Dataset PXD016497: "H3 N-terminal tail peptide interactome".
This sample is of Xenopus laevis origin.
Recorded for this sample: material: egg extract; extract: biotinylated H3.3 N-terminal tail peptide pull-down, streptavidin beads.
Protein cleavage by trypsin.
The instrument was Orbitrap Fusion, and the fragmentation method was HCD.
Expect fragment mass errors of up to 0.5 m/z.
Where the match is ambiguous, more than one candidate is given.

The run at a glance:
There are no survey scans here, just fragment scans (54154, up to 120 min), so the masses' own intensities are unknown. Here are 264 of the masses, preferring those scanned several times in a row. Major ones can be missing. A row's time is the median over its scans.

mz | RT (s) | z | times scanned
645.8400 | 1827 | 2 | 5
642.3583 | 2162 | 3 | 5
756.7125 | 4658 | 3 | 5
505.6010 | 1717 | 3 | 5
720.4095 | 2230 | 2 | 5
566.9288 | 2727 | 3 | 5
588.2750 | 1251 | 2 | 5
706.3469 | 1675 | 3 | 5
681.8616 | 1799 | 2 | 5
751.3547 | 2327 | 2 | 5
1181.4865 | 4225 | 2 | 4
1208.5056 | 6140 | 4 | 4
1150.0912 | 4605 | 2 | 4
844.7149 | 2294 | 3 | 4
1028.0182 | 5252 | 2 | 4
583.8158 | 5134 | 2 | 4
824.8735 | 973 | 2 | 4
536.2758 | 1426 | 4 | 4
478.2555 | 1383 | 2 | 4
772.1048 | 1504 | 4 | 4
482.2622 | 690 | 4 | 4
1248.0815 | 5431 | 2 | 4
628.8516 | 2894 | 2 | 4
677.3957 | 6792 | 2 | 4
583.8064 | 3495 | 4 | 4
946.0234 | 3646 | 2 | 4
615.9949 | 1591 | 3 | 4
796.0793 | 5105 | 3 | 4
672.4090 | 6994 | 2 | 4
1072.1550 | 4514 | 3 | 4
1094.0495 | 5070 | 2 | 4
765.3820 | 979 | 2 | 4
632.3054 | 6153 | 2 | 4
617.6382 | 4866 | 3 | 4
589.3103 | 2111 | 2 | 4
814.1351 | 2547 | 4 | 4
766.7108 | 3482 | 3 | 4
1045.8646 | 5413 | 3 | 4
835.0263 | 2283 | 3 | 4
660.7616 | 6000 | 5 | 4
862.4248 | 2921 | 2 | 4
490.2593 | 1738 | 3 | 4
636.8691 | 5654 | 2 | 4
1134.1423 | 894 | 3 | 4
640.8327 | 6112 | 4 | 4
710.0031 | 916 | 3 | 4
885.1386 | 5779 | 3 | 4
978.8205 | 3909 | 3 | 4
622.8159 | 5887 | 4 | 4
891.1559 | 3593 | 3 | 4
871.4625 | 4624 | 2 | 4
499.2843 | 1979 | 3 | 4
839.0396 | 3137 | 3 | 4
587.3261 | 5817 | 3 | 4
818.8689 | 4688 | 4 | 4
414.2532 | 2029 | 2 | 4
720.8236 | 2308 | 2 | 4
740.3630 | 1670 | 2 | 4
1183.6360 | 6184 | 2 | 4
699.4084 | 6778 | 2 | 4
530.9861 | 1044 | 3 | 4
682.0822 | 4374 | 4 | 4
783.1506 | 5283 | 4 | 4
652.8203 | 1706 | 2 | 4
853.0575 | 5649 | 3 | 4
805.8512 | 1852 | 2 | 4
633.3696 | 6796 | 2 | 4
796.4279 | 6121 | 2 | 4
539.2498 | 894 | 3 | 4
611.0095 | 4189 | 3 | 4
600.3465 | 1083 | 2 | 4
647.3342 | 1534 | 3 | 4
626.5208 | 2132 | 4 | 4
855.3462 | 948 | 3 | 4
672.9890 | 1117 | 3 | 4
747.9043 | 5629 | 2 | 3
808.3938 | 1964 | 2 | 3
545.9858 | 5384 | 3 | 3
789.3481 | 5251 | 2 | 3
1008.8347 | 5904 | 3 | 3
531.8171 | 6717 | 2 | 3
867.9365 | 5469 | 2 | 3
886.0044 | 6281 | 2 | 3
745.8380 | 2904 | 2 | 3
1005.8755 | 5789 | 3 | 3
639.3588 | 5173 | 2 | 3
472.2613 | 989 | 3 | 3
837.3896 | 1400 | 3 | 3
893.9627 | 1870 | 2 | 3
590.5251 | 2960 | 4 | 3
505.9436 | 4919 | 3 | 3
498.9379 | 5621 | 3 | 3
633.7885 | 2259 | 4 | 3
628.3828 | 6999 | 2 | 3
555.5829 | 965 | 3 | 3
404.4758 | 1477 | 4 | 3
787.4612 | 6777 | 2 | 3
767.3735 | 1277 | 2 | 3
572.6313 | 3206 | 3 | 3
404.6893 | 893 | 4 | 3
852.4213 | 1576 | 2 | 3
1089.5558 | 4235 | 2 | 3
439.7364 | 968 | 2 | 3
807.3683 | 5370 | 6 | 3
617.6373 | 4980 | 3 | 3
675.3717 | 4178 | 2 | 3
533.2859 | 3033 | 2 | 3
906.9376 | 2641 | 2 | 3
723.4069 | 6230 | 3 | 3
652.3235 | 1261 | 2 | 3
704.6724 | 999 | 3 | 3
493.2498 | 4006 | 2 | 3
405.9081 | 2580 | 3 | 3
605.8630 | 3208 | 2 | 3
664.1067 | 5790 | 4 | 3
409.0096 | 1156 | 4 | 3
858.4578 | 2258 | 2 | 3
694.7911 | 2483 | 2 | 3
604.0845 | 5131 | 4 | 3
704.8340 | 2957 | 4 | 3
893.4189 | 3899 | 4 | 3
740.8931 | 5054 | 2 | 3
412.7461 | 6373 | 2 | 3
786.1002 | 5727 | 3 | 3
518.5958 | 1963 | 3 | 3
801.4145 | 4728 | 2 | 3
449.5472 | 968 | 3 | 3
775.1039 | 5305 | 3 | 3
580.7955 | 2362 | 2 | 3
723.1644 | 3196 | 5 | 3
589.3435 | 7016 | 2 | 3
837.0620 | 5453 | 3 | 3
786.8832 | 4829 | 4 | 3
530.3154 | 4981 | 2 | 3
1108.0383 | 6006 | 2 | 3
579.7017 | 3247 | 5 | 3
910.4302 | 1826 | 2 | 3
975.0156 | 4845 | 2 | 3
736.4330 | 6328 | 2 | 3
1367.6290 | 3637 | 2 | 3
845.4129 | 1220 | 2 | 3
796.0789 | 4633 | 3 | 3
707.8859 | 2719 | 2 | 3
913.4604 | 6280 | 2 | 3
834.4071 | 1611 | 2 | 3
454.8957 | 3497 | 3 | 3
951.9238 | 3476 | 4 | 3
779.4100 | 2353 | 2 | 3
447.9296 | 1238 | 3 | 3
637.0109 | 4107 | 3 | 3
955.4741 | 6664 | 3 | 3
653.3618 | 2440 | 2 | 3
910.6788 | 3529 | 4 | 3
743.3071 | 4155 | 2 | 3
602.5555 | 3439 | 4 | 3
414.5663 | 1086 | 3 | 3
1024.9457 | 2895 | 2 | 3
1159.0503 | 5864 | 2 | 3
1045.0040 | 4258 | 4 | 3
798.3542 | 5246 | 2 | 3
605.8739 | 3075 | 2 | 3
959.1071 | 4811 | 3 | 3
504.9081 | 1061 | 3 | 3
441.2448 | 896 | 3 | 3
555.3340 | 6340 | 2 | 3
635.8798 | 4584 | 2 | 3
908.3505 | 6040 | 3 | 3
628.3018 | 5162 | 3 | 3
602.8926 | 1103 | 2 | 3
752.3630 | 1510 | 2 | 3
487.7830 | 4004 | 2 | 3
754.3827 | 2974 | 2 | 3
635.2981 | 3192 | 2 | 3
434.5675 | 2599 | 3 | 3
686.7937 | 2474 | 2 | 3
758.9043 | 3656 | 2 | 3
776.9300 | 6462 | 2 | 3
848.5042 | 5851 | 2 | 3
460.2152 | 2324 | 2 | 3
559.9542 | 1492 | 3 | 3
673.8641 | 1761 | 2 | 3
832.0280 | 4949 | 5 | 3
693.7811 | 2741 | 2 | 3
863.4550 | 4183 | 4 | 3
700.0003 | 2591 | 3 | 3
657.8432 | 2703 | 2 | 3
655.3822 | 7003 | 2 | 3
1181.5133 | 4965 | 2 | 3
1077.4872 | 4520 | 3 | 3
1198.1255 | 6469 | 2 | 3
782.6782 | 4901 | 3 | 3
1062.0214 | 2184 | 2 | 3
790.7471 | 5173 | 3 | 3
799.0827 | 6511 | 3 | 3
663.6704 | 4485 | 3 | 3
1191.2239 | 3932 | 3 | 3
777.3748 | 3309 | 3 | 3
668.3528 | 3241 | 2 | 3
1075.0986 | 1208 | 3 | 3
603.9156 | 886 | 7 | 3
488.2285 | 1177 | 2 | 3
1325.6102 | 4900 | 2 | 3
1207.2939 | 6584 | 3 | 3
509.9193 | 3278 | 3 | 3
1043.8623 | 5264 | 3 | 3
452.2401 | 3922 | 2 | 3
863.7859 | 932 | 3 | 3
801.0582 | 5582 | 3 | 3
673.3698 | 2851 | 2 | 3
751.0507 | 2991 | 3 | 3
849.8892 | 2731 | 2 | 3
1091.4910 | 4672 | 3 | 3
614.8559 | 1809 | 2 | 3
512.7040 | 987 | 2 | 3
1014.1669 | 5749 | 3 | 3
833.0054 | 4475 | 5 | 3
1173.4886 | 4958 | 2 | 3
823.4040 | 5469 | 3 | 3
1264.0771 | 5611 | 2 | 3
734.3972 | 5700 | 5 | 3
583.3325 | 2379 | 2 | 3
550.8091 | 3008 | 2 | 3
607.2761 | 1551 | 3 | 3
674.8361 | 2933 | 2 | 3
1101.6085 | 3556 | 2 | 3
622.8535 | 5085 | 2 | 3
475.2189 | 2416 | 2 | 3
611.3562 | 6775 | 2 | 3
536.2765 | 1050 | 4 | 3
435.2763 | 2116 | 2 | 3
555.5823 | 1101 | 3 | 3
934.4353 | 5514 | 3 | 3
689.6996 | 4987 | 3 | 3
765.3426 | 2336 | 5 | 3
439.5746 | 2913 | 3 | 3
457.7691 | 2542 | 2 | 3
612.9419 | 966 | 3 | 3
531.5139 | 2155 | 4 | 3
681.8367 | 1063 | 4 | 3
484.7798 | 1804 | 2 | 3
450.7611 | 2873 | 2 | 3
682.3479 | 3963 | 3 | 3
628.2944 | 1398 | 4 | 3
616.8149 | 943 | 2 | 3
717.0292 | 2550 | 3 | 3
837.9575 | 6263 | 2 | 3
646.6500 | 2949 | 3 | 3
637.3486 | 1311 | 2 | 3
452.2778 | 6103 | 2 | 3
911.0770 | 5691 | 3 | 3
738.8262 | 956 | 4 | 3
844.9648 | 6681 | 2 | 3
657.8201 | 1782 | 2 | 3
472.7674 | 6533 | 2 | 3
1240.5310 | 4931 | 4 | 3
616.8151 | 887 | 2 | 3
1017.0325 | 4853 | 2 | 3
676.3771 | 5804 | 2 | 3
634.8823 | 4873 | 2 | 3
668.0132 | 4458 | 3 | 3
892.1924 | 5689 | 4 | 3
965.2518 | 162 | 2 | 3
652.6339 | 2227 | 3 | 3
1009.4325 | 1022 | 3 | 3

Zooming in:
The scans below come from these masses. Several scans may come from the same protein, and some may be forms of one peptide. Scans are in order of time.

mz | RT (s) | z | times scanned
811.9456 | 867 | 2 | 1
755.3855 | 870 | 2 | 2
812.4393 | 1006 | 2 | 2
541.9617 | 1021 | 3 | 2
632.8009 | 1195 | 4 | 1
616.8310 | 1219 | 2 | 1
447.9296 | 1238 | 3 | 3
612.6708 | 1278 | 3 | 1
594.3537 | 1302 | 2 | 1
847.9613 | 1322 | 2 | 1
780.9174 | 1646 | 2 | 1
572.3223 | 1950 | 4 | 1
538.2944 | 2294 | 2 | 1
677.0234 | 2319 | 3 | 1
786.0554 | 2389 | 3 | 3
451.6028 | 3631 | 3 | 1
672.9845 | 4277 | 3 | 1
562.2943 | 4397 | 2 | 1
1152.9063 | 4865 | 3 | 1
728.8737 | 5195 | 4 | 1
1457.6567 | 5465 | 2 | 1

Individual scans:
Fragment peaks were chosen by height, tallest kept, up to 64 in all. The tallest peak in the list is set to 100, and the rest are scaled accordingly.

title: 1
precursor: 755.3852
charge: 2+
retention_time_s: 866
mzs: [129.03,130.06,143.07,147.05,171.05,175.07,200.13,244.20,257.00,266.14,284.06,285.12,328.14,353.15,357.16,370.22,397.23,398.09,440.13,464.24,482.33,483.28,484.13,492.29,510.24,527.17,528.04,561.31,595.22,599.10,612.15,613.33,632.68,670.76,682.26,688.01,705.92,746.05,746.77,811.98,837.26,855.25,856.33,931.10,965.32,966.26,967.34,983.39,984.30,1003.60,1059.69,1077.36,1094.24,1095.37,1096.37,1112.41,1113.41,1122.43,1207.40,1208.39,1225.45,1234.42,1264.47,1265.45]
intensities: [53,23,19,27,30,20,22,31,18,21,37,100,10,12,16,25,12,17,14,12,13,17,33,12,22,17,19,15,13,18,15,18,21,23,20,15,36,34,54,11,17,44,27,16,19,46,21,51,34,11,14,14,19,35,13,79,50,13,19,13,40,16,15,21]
Sequence: VANLEQENQSLHK [0.99]
Fragment matches:
* 129.03 = y(1)-H2O
* 143.07 = a(2)
* 147.05 = y(1)
* 171.05 = b(2)
* 257.00 = a(3)
* 266.14 = y(2)-H2O
* 284.06 = y(2)
* 285.12 = b(3)
* 370.22 = a(4)
* 397.23 = y(3)
* 398.09 = b(4)
* 484.13 = y(4)
* 492.29 = y(8)++
* 510.24 = b(5)-NH3
* 527.17 = b(5)
* 595.22 = y(5)-NH3
* 612.15 = y(5)
* 613.33 = y(10)++
* 682.26 = b(12)++
* 705.92 = y(12)++
* 746.77 = precursor-H2O++
* 855.25 = y(7)
* 856.33 = y(7) M+1
* 983.39 = y(8)
* 984.30 = y(8) M+1
* 1095.37 = b(10)-H2O or y(9)-NH3
* 1112.41 = y(9)
* 1225.45 = y(10)

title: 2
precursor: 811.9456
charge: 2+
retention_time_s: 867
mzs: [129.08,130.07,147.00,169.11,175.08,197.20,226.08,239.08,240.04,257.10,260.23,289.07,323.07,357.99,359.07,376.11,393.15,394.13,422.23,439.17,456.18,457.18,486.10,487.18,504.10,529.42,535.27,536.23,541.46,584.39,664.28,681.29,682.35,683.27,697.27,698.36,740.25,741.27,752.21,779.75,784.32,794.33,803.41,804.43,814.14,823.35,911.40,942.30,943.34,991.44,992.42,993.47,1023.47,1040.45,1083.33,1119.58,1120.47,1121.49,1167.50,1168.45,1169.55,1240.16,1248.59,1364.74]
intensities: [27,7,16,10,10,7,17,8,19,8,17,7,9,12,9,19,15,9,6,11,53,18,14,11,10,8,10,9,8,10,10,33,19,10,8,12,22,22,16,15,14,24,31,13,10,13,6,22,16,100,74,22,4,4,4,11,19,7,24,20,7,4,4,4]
Sequence: SSNSQKPAAAPQPVIK [0.99]
Fragment matches:
* 147.00 = y(1) or a(2)
* 175.08 = b(2)
* 289.07 = b(3)
* 357.99 = b(4)-H2O
* 376.11 = b(4)
* 439.17 = y(4)-NH3
* 456.18 = y(4)
* 457.18 = y(4) M+1
* 486.10 = b(5)-H2O
* 504.10 = b(5)
* 584.39 = y(5) or b(12)++
* 664.28 = y(6)-NH3
* 681.29 = y(6)
* 682.35 = y(6) M+1
* 752.21 = y(7)
* 823.35 = y(8)
* 942.30 = b(10)
* 943.34 = b(10) M+1
* 991.44 = y(10)
* 992.42 = y(10) M+1
* 1119.58 = y(11)
* 1167.50 = b(12)
* 1168.45 = b(12) M+1

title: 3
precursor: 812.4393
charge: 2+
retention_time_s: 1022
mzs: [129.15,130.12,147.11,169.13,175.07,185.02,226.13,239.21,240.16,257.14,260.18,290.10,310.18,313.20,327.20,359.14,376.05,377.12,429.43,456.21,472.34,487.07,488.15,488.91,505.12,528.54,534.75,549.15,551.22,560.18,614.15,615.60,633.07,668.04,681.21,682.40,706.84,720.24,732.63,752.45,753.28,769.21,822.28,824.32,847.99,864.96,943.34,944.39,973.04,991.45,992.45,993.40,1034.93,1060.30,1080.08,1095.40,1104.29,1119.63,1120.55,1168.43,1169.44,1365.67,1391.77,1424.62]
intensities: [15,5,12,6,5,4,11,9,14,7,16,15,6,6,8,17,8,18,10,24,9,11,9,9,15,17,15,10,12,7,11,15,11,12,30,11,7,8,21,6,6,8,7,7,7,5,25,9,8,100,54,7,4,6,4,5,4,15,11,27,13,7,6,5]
Against scan 2, this peptide measures about 0.99 Da heavier. Shared peaks include that scan's b(2), y(4), y(6), y(7), y(10) and y(11).
Sequence: SSN(+0.98)SQKPAAAPQPVIK [0.98]
Fragment matches:
* 129.15 = y(1)-H2O
* 147.11 = y(1)
* 175.07 = b(2)
* 260.18 = y(2)
* 290.10 = b(3)
* 359.14 = y(3)
* 377.12 = b(4)
* 456.21 = y(4)
* 472.34 = b(10)++
* 487.07 = b(5)-H2O
* 505.12 = b(5)
* 560.18 = y(11)++
* 633.07 = b(6)
* 668.04 = y(13)++
* 681.21 = y(6)
* 682.40 = y(6) M+1
* 752.45 = y(7)
* 943.34 = b(10)
* 944.39 = b(10) M+1
* 991.45 = y(10)
* 992.45 = y(10) M+1
* 1119.63 = y(11)
* 1120.55 = y(11) M+1
* 1168.43 = b(12)
* 1169.44 = b(12) M+1

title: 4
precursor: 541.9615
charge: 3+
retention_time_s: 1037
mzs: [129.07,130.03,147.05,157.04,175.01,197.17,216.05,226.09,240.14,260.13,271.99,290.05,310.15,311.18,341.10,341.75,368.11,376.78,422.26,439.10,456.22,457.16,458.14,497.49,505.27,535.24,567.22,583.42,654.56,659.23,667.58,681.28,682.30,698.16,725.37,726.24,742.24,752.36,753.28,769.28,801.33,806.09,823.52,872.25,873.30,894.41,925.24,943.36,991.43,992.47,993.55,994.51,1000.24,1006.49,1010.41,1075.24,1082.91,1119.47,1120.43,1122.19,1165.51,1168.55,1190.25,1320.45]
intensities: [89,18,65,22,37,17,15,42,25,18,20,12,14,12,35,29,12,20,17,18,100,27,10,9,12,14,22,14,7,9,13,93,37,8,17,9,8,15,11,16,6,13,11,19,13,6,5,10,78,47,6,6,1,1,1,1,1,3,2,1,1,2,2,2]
The same neutral mass as scan 3, at another charge and at about the same time. The peaks in common include scan 3's b(10), y(1), y(2), y(4), y(6), y(7), y(10) and y(11).
Sequence: SSN(+0.98)SQKPAAAPQPVIK [0.98]
Fragment matches:
* 129.07 = y(1)-H2O
* 147.05 = y(1)
* 157.04 = b(2)-H2O
* 175.01 = b(2)
* 260.13 = y(2)
* 271.99 = b(3)-H2O
* 290.05 = b(3)
* 341.10 = y(3)-H2O or y(6)++
* 376.78 = y(7)++
* 456.22 = y(4)
* 457.16 = y(4) M+1
* 567.22 = y(5)-NH3
* 659.23 = y(13)-NH3++ or y(13)-H2O++
* 681.28 = y(6)
* 682.30 = y(6) M+1
* 725.37 = y(14)++
* 752.36 = y(7)
* 769.28 = y(15)++
* 801.33 = b(8)
* 823.52 = y(8)
* 872.25 = b(9)
* 873.30 = b(9) M+1
* 894.41 = y(9)
* 925.24 = b(10)-H2O
* 943.36 = b(10)
* 991.43 = y(10)
* 992.47 = y(10) M+1
* 1119.47 = y(11)
* 1120.43 = y(11) M+1

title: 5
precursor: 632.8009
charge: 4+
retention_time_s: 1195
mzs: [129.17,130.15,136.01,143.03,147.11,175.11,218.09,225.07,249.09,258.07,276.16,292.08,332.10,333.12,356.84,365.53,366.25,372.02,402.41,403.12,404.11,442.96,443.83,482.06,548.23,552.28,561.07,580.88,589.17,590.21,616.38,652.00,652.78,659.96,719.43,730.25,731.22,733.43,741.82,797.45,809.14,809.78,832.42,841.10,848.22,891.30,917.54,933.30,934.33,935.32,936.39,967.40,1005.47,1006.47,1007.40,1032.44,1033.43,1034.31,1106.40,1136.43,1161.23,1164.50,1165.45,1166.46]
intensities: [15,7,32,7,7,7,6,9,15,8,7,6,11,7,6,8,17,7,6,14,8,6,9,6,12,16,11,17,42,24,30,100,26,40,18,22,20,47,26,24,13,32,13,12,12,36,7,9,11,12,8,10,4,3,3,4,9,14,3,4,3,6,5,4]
Sequence: HSDAASNVALHGAAYQSSTAGEANAK [0.99]
Fragment matches:
* 136.01 = immonium Y
* 147.11 = y(1)
* 218.09 = y(2)
* 225.07 = b(2)
* 332.10 = y(3)
* 403.12 = y(4)
* 482.06 = b(5)
* 552.28 = b(11)++
* 561.07 = b(17)+++
* 580.88 = b(12)++
* 589.17 = y(6)
* 616.38 = b(13)++
* 652.00 = b(14)++
* 659.96 = y(7)
* 733.43 = b(15)++
* 797.45 = b(16)++
* 841.10 = b(17)++
* 848.22 = y(9)
* 935.32 = y(10)
* 936.39 = y(10) M+1

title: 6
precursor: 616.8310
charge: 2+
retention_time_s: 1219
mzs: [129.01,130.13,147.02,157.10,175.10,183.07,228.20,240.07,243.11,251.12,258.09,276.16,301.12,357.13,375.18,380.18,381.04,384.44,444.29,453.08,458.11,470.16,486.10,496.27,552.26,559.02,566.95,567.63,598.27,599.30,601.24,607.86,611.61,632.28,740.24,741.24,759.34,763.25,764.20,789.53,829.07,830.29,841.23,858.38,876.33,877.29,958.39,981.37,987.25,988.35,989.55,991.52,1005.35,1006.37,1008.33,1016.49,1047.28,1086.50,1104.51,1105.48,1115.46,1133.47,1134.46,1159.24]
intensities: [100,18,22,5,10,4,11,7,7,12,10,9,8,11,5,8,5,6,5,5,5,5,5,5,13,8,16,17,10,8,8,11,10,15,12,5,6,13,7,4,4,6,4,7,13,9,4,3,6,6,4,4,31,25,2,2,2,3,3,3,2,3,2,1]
Sequence: VKELMQEVEK [0.99]
Fragment matches:
* 129.01 = y(1)-H2O
* 147.02 = y(1)
* 228.20 = b(2)
* 258.09 = y(2)-H2O
* 276.16 = y(2)
* 357.13 = b(3)
* 375.18 = y(3)
* 453.08 = b(4)-NH3
* 470.16 = b(4)
* 486.10 = y(4)-H2O
* 601.24 = b(5)
* 607.86 = precursor-H2O++
* 632.28 = y(5)
* 763.25 = y(6)
* 764.20 = y(6) M+1
* 876.33 = y(7)
* 877.29 = y(7) M+1
* 988.35 = y(8)-NH3
* 1005.35 = y(8)
* 1006.37 = y(8) M+1
* 1086.50 = b(9)
* 1115.46 = y(9)-H2O
* 1133.47 = y(9)
* 1134.46 = y(9) M+1

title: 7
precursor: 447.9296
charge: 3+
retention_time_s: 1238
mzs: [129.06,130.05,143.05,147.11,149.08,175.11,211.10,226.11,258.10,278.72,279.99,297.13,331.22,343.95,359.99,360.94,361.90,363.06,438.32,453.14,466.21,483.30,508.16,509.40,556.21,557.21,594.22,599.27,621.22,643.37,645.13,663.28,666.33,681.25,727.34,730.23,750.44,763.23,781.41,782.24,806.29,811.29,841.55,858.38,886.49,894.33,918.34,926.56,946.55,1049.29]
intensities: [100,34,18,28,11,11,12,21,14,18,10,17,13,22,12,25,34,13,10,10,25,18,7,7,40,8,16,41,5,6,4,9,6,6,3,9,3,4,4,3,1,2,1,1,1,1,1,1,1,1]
Sequence: no reliable match

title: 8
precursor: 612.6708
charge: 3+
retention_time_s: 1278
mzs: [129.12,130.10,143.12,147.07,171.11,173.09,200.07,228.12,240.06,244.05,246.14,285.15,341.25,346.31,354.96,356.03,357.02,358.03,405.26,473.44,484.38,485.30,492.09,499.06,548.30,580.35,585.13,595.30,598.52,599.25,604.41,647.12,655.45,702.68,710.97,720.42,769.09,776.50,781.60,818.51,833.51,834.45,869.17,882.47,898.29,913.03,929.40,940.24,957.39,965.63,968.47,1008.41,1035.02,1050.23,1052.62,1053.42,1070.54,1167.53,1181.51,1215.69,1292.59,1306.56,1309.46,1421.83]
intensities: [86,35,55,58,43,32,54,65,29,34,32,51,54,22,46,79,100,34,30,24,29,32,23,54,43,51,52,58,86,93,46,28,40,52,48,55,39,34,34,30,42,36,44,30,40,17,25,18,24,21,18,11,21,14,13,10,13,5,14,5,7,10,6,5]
Relative to scan 1, the neutral mass is about 326.23 Da heavier. The peaks in common include that scan's b(2), b(3) and y(1). Moved by the same mass, divided by the ion's charge: scan 1's y(7) to 1181.51 (y(10) here), y(8) to 1309.46 (y(11) here), y(10)++ to 776.50 (y(13)++ here), y(12)++ to 869.17 (y(15)++ here).
Sequence: VANLEQENQSLHKVVK [0.99]
Fragment matches:
* 129.12 = y(1)-H2O
* 143.12 = a(2)
* 147.07 = y(1)
* 171.11 = b(2)
* 173.09 = y(3)++
* 228.12 = y(2)-H2O
* 246.14 = y(2)
* 285.15 = b(3)
* 473.44 = y(4)
* 548.30 = b(10)-H2O++
* 655.45 = y(11)++ or b(6)
* 776.50 = y(13)++
* 833.51 = y(14)++
* 869.17 = y(15)++
* 898.29 = b(8)
* 1008.41 = b(9)-H2O
* 1052.62 = y(9)
* 1053.42 = y(9) M+1
* 1181.51 = y(10)
* 1292.59 = y(11)-NH3
* 1309.46 = y(11)
* 1421.83 = y(12)-NH3

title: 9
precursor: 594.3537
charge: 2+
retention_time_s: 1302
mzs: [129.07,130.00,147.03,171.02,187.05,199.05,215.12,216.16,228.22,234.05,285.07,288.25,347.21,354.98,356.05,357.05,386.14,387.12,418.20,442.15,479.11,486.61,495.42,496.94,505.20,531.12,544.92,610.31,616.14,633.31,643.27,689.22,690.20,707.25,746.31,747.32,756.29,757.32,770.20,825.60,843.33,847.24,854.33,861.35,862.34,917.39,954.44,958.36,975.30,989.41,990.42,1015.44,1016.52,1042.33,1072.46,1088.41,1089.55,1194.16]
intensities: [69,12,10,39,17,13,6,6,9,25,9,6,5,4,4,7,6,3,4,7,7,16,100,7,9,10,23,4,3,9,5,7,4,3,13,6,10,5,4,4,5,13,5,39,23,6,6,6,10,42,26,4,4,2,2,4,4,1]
Sequence: VVKDLQSAISK [0.99]
Fragment matches:
* 129.07 = y(1)-H2O
* 147.03 = y(1)
* 171.02 = a(2)
* 199.05 = b(2)
* 234.05 = y(2)
* 347.21 = y(3)
* 418.20 = y(4)
* 442.15 = b(4)
* 495.42 = y(9)++
* 505.20 = y(5)
* 544.92 = y(10)++
* 633.31 = y(6)
* 746.31 = y(7)
* 747.32 = y(7) M+1
* 843.33 = y(8)-H2O
* 861.35 = y(8)
* 862.34 = y(8) M+1
* 954.44 = b(9)
* 989.41 = y(9)
* 990.42 = y(9) M+1
* 1088.41 = y(10)

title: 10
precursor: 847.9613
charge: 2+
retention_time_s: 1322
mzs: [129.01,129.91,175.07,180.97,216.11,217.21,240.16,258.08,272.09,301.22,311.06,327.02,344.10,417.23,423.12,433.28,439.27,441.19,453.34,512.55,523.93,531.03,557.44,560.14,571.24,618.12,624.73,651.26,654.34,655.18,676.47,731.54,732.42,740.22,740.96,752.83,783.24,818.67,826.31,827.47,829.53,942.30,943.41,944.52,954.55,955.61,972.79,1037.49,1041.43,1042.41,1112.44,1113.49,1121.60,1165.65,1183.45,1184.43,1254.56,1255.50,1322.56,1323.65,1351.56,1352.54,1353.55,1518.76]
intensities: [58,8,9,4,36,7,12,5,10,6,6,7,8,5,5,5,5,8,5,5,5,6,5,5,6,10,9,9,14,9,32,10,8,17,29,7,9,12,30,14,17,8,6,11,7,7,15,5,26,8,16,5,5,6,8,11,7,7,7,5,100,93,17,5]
Sequence: SQKPAAASQPAIEVAAR [0.99]
Fragment matches:
* 175.07 = y(1)
* 216.11 = b(2)
* 327.02 = b(3)-NH3
* 344.10 = b(3)
* 423.12 = b(4)-H2O
* 441.19 = b(4)
* 654.34 = b(7)
* 676.47 = y(14)++
* 731.54 = y(15)-H2O++
* 740.22 = y(15)++
* 826.31 = y(8)
* 827.47 = y(8) M+1
* 954.55 = y(9)
* 1037.49 = b(11)
* 1041.43 = y(10)
* 1042.41 = y(10) M+1
* 1112.44 = y(11)
* 1113.49 = y(11) M+1
* 1165.65 = y(12)-H2O
* 1183.45 = y(12)
* 1254.56 = y(13)
* 1351.56 = y(14)
* 1352.54 = y(14) M+1

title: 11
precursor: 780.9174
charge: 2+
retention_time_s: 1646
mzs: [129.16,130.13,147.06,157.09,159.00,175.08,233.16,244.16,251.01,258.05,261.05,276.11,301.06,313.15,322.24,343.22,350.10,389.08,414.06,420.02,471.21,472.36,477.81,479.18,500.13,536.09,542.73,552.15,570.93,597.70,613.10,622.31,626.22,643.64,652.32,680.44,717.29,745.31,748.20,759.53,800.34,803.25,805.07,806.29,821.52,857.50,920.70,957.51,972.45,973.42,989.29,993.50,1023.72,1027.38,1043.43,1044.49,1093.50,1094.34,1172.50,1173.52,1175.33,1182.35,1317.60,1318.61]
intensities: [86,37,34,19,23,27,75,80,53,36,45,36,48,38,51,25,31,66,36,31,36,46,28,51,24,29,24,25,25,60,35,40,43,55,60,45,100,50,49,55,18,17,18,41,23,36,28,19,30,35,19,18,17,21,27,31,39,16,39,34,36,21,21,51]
Sequence: IFQEADTPTSKVPK [0.99]
Fragment matches:
* 147.06 = y(1)
* 233.16 = a(2)
* 244.16 = y(2)
* 261.05 = b(2)
* 343.22 = y(3)
* 389.08 = b(3)
* 471.21 = y(4)
* 477.81 = y(9)-H2O++
* 500.13 = b(4)-H2O
* 805.07 = b(7)
* 857.50 = y(8)
* 972.45 = y(9)
* 1043.43 = y(10)
* 1172.50 = y(11)
* 1173.52 = y(11) M+1
* 1317.60 = b(12)

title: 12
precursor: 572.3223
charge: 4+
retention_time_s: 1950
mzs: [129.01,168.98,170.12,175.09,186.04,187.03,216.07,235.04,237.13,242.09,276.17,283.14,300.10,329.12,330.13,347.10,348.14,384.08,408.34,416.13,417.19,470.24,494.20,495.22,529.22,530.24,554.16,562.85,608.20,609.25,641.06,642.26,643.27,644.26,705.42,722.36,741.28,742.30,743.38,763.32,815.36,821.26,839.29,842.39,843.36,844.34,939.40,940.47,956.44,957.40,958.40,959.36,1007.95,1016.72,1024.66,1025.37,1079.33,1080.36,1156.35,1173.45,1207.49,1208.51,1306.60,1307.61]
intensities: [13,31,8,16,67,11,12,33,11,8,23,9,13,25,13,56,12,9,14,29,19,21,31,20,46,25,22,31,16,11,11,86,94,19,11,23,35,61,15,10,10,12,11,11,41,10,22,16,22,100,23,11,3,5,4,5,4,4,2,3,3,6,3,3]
Sequence: SVITEKEGVIGNTVSENIRLK [0.99]
Fragment matches:
* 129.01 = y(1)-H2O
* 168.98 = b(2)-H2O
* 242.09 = y(2)-H2O
* 300.10 = b(3)
* 416.13 = y(3)
* 529.22 = y(4)
* 643.27 = y(5)
* 644.26 = y(5) M+1
* 705.42 = b(14)-H2O++
* 722.36 = y(13)++
* 741.28 = y(14)-H2O++
* 815.36 = y(15)++
* 842.39 = y(7)-NH3
* 958.40 = y(8)
* 959.36 = y(8) M+1
* 1173.45 = y(10)

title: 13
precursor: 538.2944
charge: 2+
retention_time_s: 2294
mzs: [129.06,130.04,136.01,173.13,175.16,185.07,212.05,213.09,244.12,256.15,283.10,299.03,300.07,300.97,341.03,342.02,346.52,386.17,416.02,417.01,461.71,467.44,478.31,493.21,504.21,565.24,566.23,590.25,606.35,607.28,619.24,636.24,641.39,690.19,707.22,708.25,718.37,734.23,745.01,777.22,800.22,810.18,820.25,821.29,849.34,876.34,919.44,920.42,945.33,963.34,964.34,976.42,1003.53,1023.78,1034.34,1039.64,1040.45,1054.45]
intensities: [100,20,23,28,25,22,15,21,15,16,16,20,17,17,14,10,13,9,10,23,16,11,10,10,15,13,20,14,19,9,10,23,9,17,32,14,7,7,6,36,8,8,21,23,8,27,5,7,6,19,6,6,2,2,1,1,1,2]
Sequence: VGVLAASMEAK [0.95]
Fragment matches:
* 129.06 = a(2)
* 256.15 = b(3)
* 283.10 = y(5)++
* 478.31 = y(4)
* 493.21 = b(6)-H2O
* 565.24 = y(5)
* 619.24 = y(6)-NH3
* 636.24 = y(6)
* 690.19 = y(7)-NH3
* 707.22 = y(7)
* 708.25 = y(7) M+1
* 820.25 = y(8)
* 919.44 = y(9)
* 976.42 = y(10)

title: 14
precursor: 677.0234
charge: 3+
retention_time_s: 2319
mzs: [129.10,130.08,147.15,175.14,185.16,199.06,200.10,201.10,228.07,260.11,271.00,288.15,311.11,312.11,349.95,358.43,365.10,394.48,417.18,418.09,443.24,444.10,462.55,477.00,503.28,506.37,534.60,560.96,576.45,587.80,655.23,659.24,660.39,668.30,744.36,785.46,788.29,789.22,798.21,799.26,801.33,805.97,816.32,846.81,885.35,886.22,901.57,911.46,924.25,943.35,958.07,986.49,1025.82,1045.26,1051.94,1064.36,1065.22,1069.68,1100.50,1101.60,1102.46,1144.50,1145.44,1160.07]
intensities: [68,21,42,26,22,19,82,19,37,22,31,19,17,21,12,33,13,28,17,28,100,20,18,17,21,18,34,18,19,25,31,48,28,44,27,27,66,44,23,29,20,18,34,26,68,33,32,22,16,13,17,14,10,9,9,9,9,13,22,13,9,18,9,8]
Sequence: NLTLTEKENTPPTLNSTR [0.99]
Fragment matches:
* 175.14 = y(1)
* 200.10 = a(2)
* 228.07 = b(2)
* 311.11 = b(3)-H2O
* 312.11 = b(3)-NH3
* 443.24 = y(8)++
* 477.00 = y(4)
* 655.23 = b(6)-NH3
* 744.36 = y(13)++
* 788.29 = y(7)
* 789.22 = y(7) M+1
* 885.35 = y(8)
* 886.22 = y(8) M+1
* 901.57 = y(16)++
* 911.46 = b(8)-H2O
* 958.07 = y(17)++
* 986.49 = y(9)
* 1100.50 = y(10)
* 1101.60 = y(10) M+1
* 1144.50 = b(10)
* 1145.44 = b(10) M+1

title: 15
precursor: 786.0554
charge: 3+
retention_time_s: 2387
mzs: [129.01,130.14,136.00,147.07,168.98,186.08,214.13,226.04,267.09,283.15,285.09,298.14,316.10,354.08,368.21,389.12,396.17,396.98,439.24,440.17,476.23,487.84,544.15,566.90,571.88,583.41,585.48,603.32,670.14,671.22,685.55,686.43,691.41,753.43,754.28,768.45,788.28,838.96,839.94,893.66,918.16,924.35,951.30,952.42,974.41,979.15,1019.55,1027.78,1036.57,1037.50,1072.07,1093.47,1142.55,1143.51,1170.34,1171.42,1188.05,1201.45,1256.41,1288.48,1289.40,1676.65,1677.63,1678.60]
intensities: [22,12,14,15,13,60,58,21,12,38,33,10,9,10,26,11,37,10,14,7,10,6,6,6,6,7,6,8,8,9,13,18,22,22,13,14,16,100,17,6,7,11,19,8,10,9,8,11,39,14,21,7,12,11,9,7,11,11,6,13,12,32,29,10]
Sequence: NVAPQGIPYQSSYYGQKEQAK [0.99]
Fragment matches:
* 129.01 = y(1)-H2O
* 136.00 = immonium Y
* 147.07 = y(1)
* 186.08 = a(2)
* 214.13 = b(2)
* 267.09 = b(3)-H2O
* 285.09 = b(3)
* 354.08 = a(4)
* 389.12 = b(8)++
* 476.23 = y(8)++
* 603.32 = y(5)
* 691.41 = y(18)+++
* 788.28 = y(7)
* 838.96 = y(14)++
* 924.35 = y(16)++
* 951.30 = y(8)
* 952.42 = y(8) M+1
* 1036.57 = y(18)++
* 1072.07 = y(19)++
* 1201.45 = y(10)
* 1288.48 = y(11)
* 1289.40 = y(11) M+1
* 1676.65 = y(14)
* 1677.63 = y(14) M+1

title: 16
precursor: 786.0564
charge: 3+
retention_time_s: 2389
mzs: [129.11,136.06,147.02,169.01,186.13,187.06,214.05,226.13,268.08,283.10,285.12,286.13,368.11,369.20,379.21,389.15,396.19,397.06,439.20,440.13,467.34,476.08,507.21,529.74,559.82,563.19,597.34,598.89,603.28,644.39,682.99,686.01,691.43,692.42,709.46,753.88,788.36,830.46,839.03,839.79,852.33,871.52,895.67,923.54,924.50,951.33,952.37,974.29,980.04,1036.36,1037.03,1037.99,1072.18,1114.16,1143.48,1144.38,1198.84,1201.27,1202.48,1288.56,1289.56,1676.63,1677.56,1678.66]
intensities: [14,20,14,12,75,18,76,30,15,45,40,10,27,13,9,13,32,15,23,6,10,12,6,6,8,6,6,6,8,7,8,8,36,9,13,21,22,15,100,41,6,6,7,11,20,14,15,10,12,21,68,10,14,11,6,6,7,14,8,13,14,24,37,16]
The same precursor as scan 15 and at about the same time. Shared peaks include that scan's y(8), y(8)++, y(11), y(14), y(14)++, y(18)++, y(18)+++ and y(19)++.
Sequence: NVAPQGIPYQSSYYGQKEQAK [0.99]
Fragment matches:
* 129.11 = y(1)-H2O
* 136.06 = immonium Y
* 147.02 = y(1)
* 186.13 = a(2)
* 214.05 = b(2)
* 268.08 = b(3)-NH3
* 285.12 = b(3)
* 389.15 = b(8)++
* 476.08 = y(8)++
* 559.82 = y(14)+++
* 597.34 = y(15)+++
* 603.28 = y(5)
* 691.43 = y(18)+++
* 788.36 = y(7)
* 839.03 = y(14)++
* 895.67 = y(15)++
* 923.54 = b(9)-NH3 or y(16)++
* 951.33 = y(8)
* 1036.36 = y(18)++
* 1072.18 = y(19)++
* 1288.56 = y(11)
* 1676.63 = y(14)

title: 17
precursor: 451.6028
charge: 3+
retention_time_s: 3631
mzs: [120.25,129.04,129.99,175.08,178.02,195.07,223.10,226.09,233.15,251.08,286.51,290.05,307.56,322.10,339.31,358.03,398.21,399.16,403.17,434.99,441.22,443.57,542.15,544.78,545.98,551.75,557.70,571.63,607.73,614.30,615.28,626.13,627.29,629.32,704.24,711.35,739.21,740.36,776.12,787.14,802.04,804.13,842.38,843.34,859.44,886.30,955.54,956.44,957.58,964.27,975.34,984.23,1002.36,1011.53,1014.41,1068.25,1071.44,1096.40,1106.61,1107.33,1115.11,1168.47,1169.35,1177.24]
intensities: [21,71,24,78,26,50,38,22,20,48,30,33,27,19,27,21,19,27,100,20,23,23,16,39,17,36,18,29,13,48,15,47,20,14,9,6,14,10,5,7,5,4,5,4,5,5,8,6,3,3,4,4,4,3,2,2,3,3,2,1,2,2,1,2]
Sequence: HLFLDLPKLEK [0.98]
Fragment matches:
* 120.25 = immonium F
* 129.04 = y(1)-H2O
* 195.07 = y(3)++
* 223.10 = a(2)
* 233.15 = b(2)-H2O
* 251.08 = b(2)
* 307.56 = y(5)++
* 398.21 = b(3)
* 403.17 = b(10)+++
* 551.75 = y(9)++
* 614.30 = y(5)
* 615.28 = y(5) M+1
* 626.13 = b(5)
* 627.29 = b(5) M+1
* 739.21 = b(6)
* 842.38 = y(7)
* 955.54 = y(8)
* 956.44 = y(8) M+1

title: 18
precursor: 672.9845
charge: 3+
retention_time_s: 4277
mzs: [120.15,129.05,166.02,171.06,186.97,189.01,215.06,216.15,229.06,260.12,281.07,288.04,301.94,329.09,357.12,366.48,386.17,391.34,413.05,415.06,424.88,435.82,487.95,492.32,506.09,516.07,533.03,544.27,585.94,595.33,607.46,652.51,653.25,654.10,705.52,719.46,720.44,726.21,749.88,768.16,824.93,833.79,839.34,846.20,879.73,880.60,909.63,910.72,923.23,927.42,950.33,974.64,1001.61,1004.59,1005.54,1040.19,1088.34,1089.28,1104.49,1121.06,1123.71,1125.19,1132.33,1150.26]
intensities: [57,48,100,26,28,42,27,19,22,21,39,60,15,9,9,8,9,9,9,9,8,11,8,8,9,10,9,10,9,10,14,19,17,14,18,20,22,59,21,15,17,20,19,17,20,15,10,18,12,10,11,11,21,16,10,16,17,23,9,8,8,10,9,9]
Sequence: MGVMSKPKDNTFTLDADF [0.99]
Fragment matches:
* 120.15 = immonium F
* 166.02 = y(1)
* 171.06 = b(2)-H2O
* 189.01 = b(2)
* 260.12 = a(3)
* 281.07 = y(2)
* 288.04 = b(3)
* 366.48 = b(7)++
* 506.09 = b(5)
* 595.33 = b(11)++
* 719.46 = b(13)++
* 833.79 = b(15)++
* 1088.34 = b(10)

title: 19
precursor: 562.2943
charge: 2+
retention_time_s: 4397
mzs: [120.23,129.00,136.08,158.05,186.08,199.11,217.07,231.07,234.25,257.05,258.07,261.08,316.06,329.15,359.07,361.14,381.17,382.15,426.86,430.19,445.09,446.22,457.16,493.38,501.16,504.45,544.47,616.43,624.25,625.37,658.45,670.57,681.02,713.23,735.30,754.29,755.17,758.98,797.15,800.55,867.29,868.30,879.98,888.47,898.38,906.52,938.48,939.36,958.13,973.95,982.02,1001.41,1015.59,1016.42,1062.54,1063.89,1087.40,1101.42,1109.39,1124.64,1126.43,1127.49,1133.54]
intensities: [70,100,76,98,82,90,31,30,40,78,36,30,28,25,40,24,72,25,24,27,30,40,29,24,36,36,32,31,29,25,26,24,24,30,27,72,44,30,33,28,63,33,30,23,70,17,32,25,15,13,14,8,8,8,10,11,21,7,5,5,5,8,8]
Sequence: NAAIMEIFSK [0.99]
Fragment matches:
* 129.00 = y(1)-H2O
* 158.05 = a(2)
* 186.08 = b(2)
* 234.25 = y(2)
* 257.05 = b(3)
* 381.17 = y(3)
* 382.15 = y(3) M+1
* 501.16 = b(5)
* 754.29 = y(6)
* 755.17 = y(6) M+1
* 867.29 = y(7)
* 868.30 = y(7) M+1
* 938.48 = y(8)

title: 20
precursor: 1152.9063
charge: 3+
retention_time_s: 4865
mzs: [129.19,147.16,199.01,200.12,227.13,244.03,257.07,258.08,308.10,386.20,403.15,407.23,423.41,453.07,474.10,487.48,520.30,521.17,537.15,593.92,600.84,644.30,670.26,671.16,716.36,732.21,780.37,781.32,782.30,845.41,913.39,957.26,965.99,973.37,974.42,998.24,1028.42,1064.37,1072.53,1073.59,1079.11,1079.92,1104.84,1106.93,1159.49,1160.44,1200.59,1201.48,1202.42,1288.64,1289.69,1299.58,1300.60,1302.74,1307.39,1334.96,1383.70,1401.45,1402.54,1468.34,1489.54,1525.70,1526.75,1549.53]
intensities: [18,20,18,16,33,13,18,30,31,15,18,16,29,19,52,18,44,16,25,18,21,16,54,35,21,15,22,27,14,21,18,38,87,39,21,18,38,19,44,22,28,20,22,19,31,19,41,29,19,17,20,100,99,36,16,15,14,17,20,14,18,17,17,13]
Sequence: no confident match

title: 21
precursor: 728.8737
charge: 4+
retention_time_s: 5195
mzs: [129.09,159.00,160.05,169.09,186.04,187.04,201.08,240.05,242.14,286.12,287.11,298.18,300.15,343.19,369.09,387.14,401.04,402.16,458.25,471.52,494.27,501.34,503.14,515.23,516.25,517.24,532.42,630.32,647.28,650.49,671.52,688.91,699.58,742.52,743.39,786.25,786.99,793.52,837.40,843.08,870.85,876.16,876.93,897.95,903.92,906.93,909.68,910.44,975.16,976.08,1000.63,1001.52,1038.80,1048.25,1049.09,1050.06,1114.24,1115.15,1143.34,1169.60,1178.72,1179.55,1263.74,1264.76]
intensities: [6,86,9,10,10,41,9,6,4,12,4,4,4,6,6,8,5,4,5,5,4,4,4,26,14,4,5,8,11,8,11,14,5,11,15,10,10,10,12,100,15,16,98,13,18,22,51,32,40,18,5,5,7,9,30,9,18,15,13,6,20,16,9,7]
Sequence: SVVTGIEMFHQNLDRAEAGDNLGALVR [0.99]
Fragment matches:
* 159.00 = a(2)
* 169.09 = b(2)-H2O
* 187.04 = b(2)
* 286.12 = b(3)
* 458.25 = y(4)
* 515.23 = y(5)
* 650.49 = y(18)+++
* 671.52 = y(13)++
* 699.58 = y(19)+++
* 742.52 = y(7)
* 743.39 = y(20)+++
* 786.25 = b(14)++ or y(21)+++
* 876.93 = y(24)+++
* 906.93 = y(17)++
* 909.68 = y(25)+++
* 975.16 = y(18)++
* 1048.25 = y(19)++
* 1114.24 = y(20)++
* 1143.34 = b(21)++
* 1169.60 = y(21)-H2O++
* 1178.72 = y(21)++
* 1263.74 = y(23)++ or b(24)++

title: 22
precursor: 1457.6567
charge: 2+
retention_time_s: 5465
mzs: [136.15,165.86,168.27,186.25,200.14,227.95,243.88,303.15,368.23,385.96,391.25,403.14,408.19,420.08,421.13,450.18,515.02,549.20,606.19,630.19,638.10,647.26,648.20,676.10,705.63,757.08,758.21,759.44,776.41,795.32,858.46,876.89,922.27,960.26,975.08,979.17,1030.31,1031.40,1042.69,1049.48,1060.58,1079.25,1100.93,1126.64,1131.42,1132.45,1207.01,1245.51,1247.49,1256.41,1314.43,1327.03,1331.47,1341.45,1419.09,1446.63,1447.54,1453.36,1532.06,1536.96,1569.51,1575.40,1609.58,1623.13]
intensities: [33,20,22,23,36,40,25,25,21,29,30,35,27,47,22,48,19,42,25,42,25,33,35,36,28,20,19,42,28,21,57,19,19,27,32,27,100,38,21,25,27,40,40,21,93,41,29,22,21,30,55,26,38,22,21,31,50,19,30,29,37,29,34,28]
Sequence: QVYQQEYGTELEDSITGDTSGYFQR [0.99]
Fragment matches:
* 136.15 = immonium Y
* 200.14 = a(2)
* 227.95 = b(2)
* 303.15 = y(2)
* 391.25 = b(3)
* 450.18 = y(3)
* 630.19 = b(5)-NH3
* 647.26 = b(5)
* 757.08 = y(6)
* 776.41 = b(6)
* 858.46 = y(7)
* 922.27 = b(7)-NH3
* 960.26 = y(17)++
* 1030.31 = y(9)
* 1031.40 = y(9) M+1
* 1131.42 = y(10)
* 1132.45 = y(10) M+1
* 1331.47 = y(12)
* 1446.63 = y(13)
* 1575.40 = y(14)

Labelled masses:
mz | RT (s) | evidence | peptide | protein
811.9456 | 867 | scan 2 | SSNSQKPAAAPQPVIK | a variant or close relative of eef1d
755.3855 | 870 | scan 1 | VANLEQENQSLHK | eef1d
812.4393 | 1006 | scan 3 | SSN(+0.98)SQKPAAAPQPVIK | a variant or close relative of eef1d
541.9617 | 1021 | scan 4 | SSN(+0.98)SQKPAAAPQPVIK | a variant or close relative of eef1d
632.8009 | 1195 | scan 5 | HSDAASNVALHGAAYQSSTAGEANAK | ptx.S
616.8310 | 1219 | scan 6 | VKELMQEVEK | mars1.L
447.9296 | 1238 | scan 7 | not assigned | -
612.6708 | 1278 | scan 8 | VANLEQENQSLHKVVK | eef1d
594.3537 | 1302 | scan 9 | VVKDLQSAISK | eef1d
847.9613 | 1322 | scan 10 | SQKPAAASQPAIEVAAR | eef1d
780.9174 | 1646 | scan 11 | IFQEADTPTSKVPK | rrm2.2.L
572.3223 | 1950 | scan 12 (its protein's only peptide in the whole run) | SVITEKEGVIGNTVSENIRLK | Golgin subfamily B member 1 isoform X1 (A0A8J0V461) (rests on one peptide)
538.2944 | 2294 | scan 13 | VGVLAASMEAK | lima1.S
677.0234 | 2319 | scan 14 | NLTLTEKENTPPTLNSTR | rrm2.2.L
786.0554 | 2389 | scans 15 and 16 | NVAPQGIPYQSSYYGQKEQAK | ptx.S
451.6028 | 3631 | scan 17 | HLFLDLPKLEK | mars1.L
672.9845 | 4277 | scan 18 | MGVMSKPKDNTFTLDADF | rrm2.2.L
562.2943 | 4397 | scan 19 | NAAIMEIFSK | lima1.S
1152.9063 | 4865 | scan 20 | not assigned | -
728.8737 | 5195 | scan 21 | SVVTGIEMFHQNLDRAEAGDNLGALVR | Elongation factor Tu (A0A8J1LYE7)
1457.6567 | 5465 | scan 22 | QVYQQEYGTELEDSITGDTSGYFQR | Annexin (Q7ZY99)

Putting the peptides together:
- Scans 1, 2, 3, 4, 8, 9 and 10: 5 peptides of Elongation factor 1-delta (eef1d, P29693) or of its close relatives.
- Scans 5, 15 and 16: 2 peptides of Pentraxin fusion protein isoform X1 (ptx.S, A0A8J1N113). These scans cover residues 596-621 and 763-783 of its 1140 residues.
- Scans 6 and 17: 2 peptides of Methionine--tRNA ligase, cytoplasmic (mars1.L, A0A8J1M5J2). These scans cover residues 449-459 and 856-865 of its 916 residues.
- Scans 11, 14 and 18: 3 peptides of ribonucleoside-diphosphate reductase (rrm2.2.L, Q801Q4). These scans cover residues 20-37, 47-60 and 369-386 of its 386 residues.
- Scans 13 and 19: 2 peptides of LIM domain and actin-binding protein 1 isoform X1 (lima1.S, A0A1L8HAA9). These scans cover residues 30-39 and 461-471 of its 713 residues.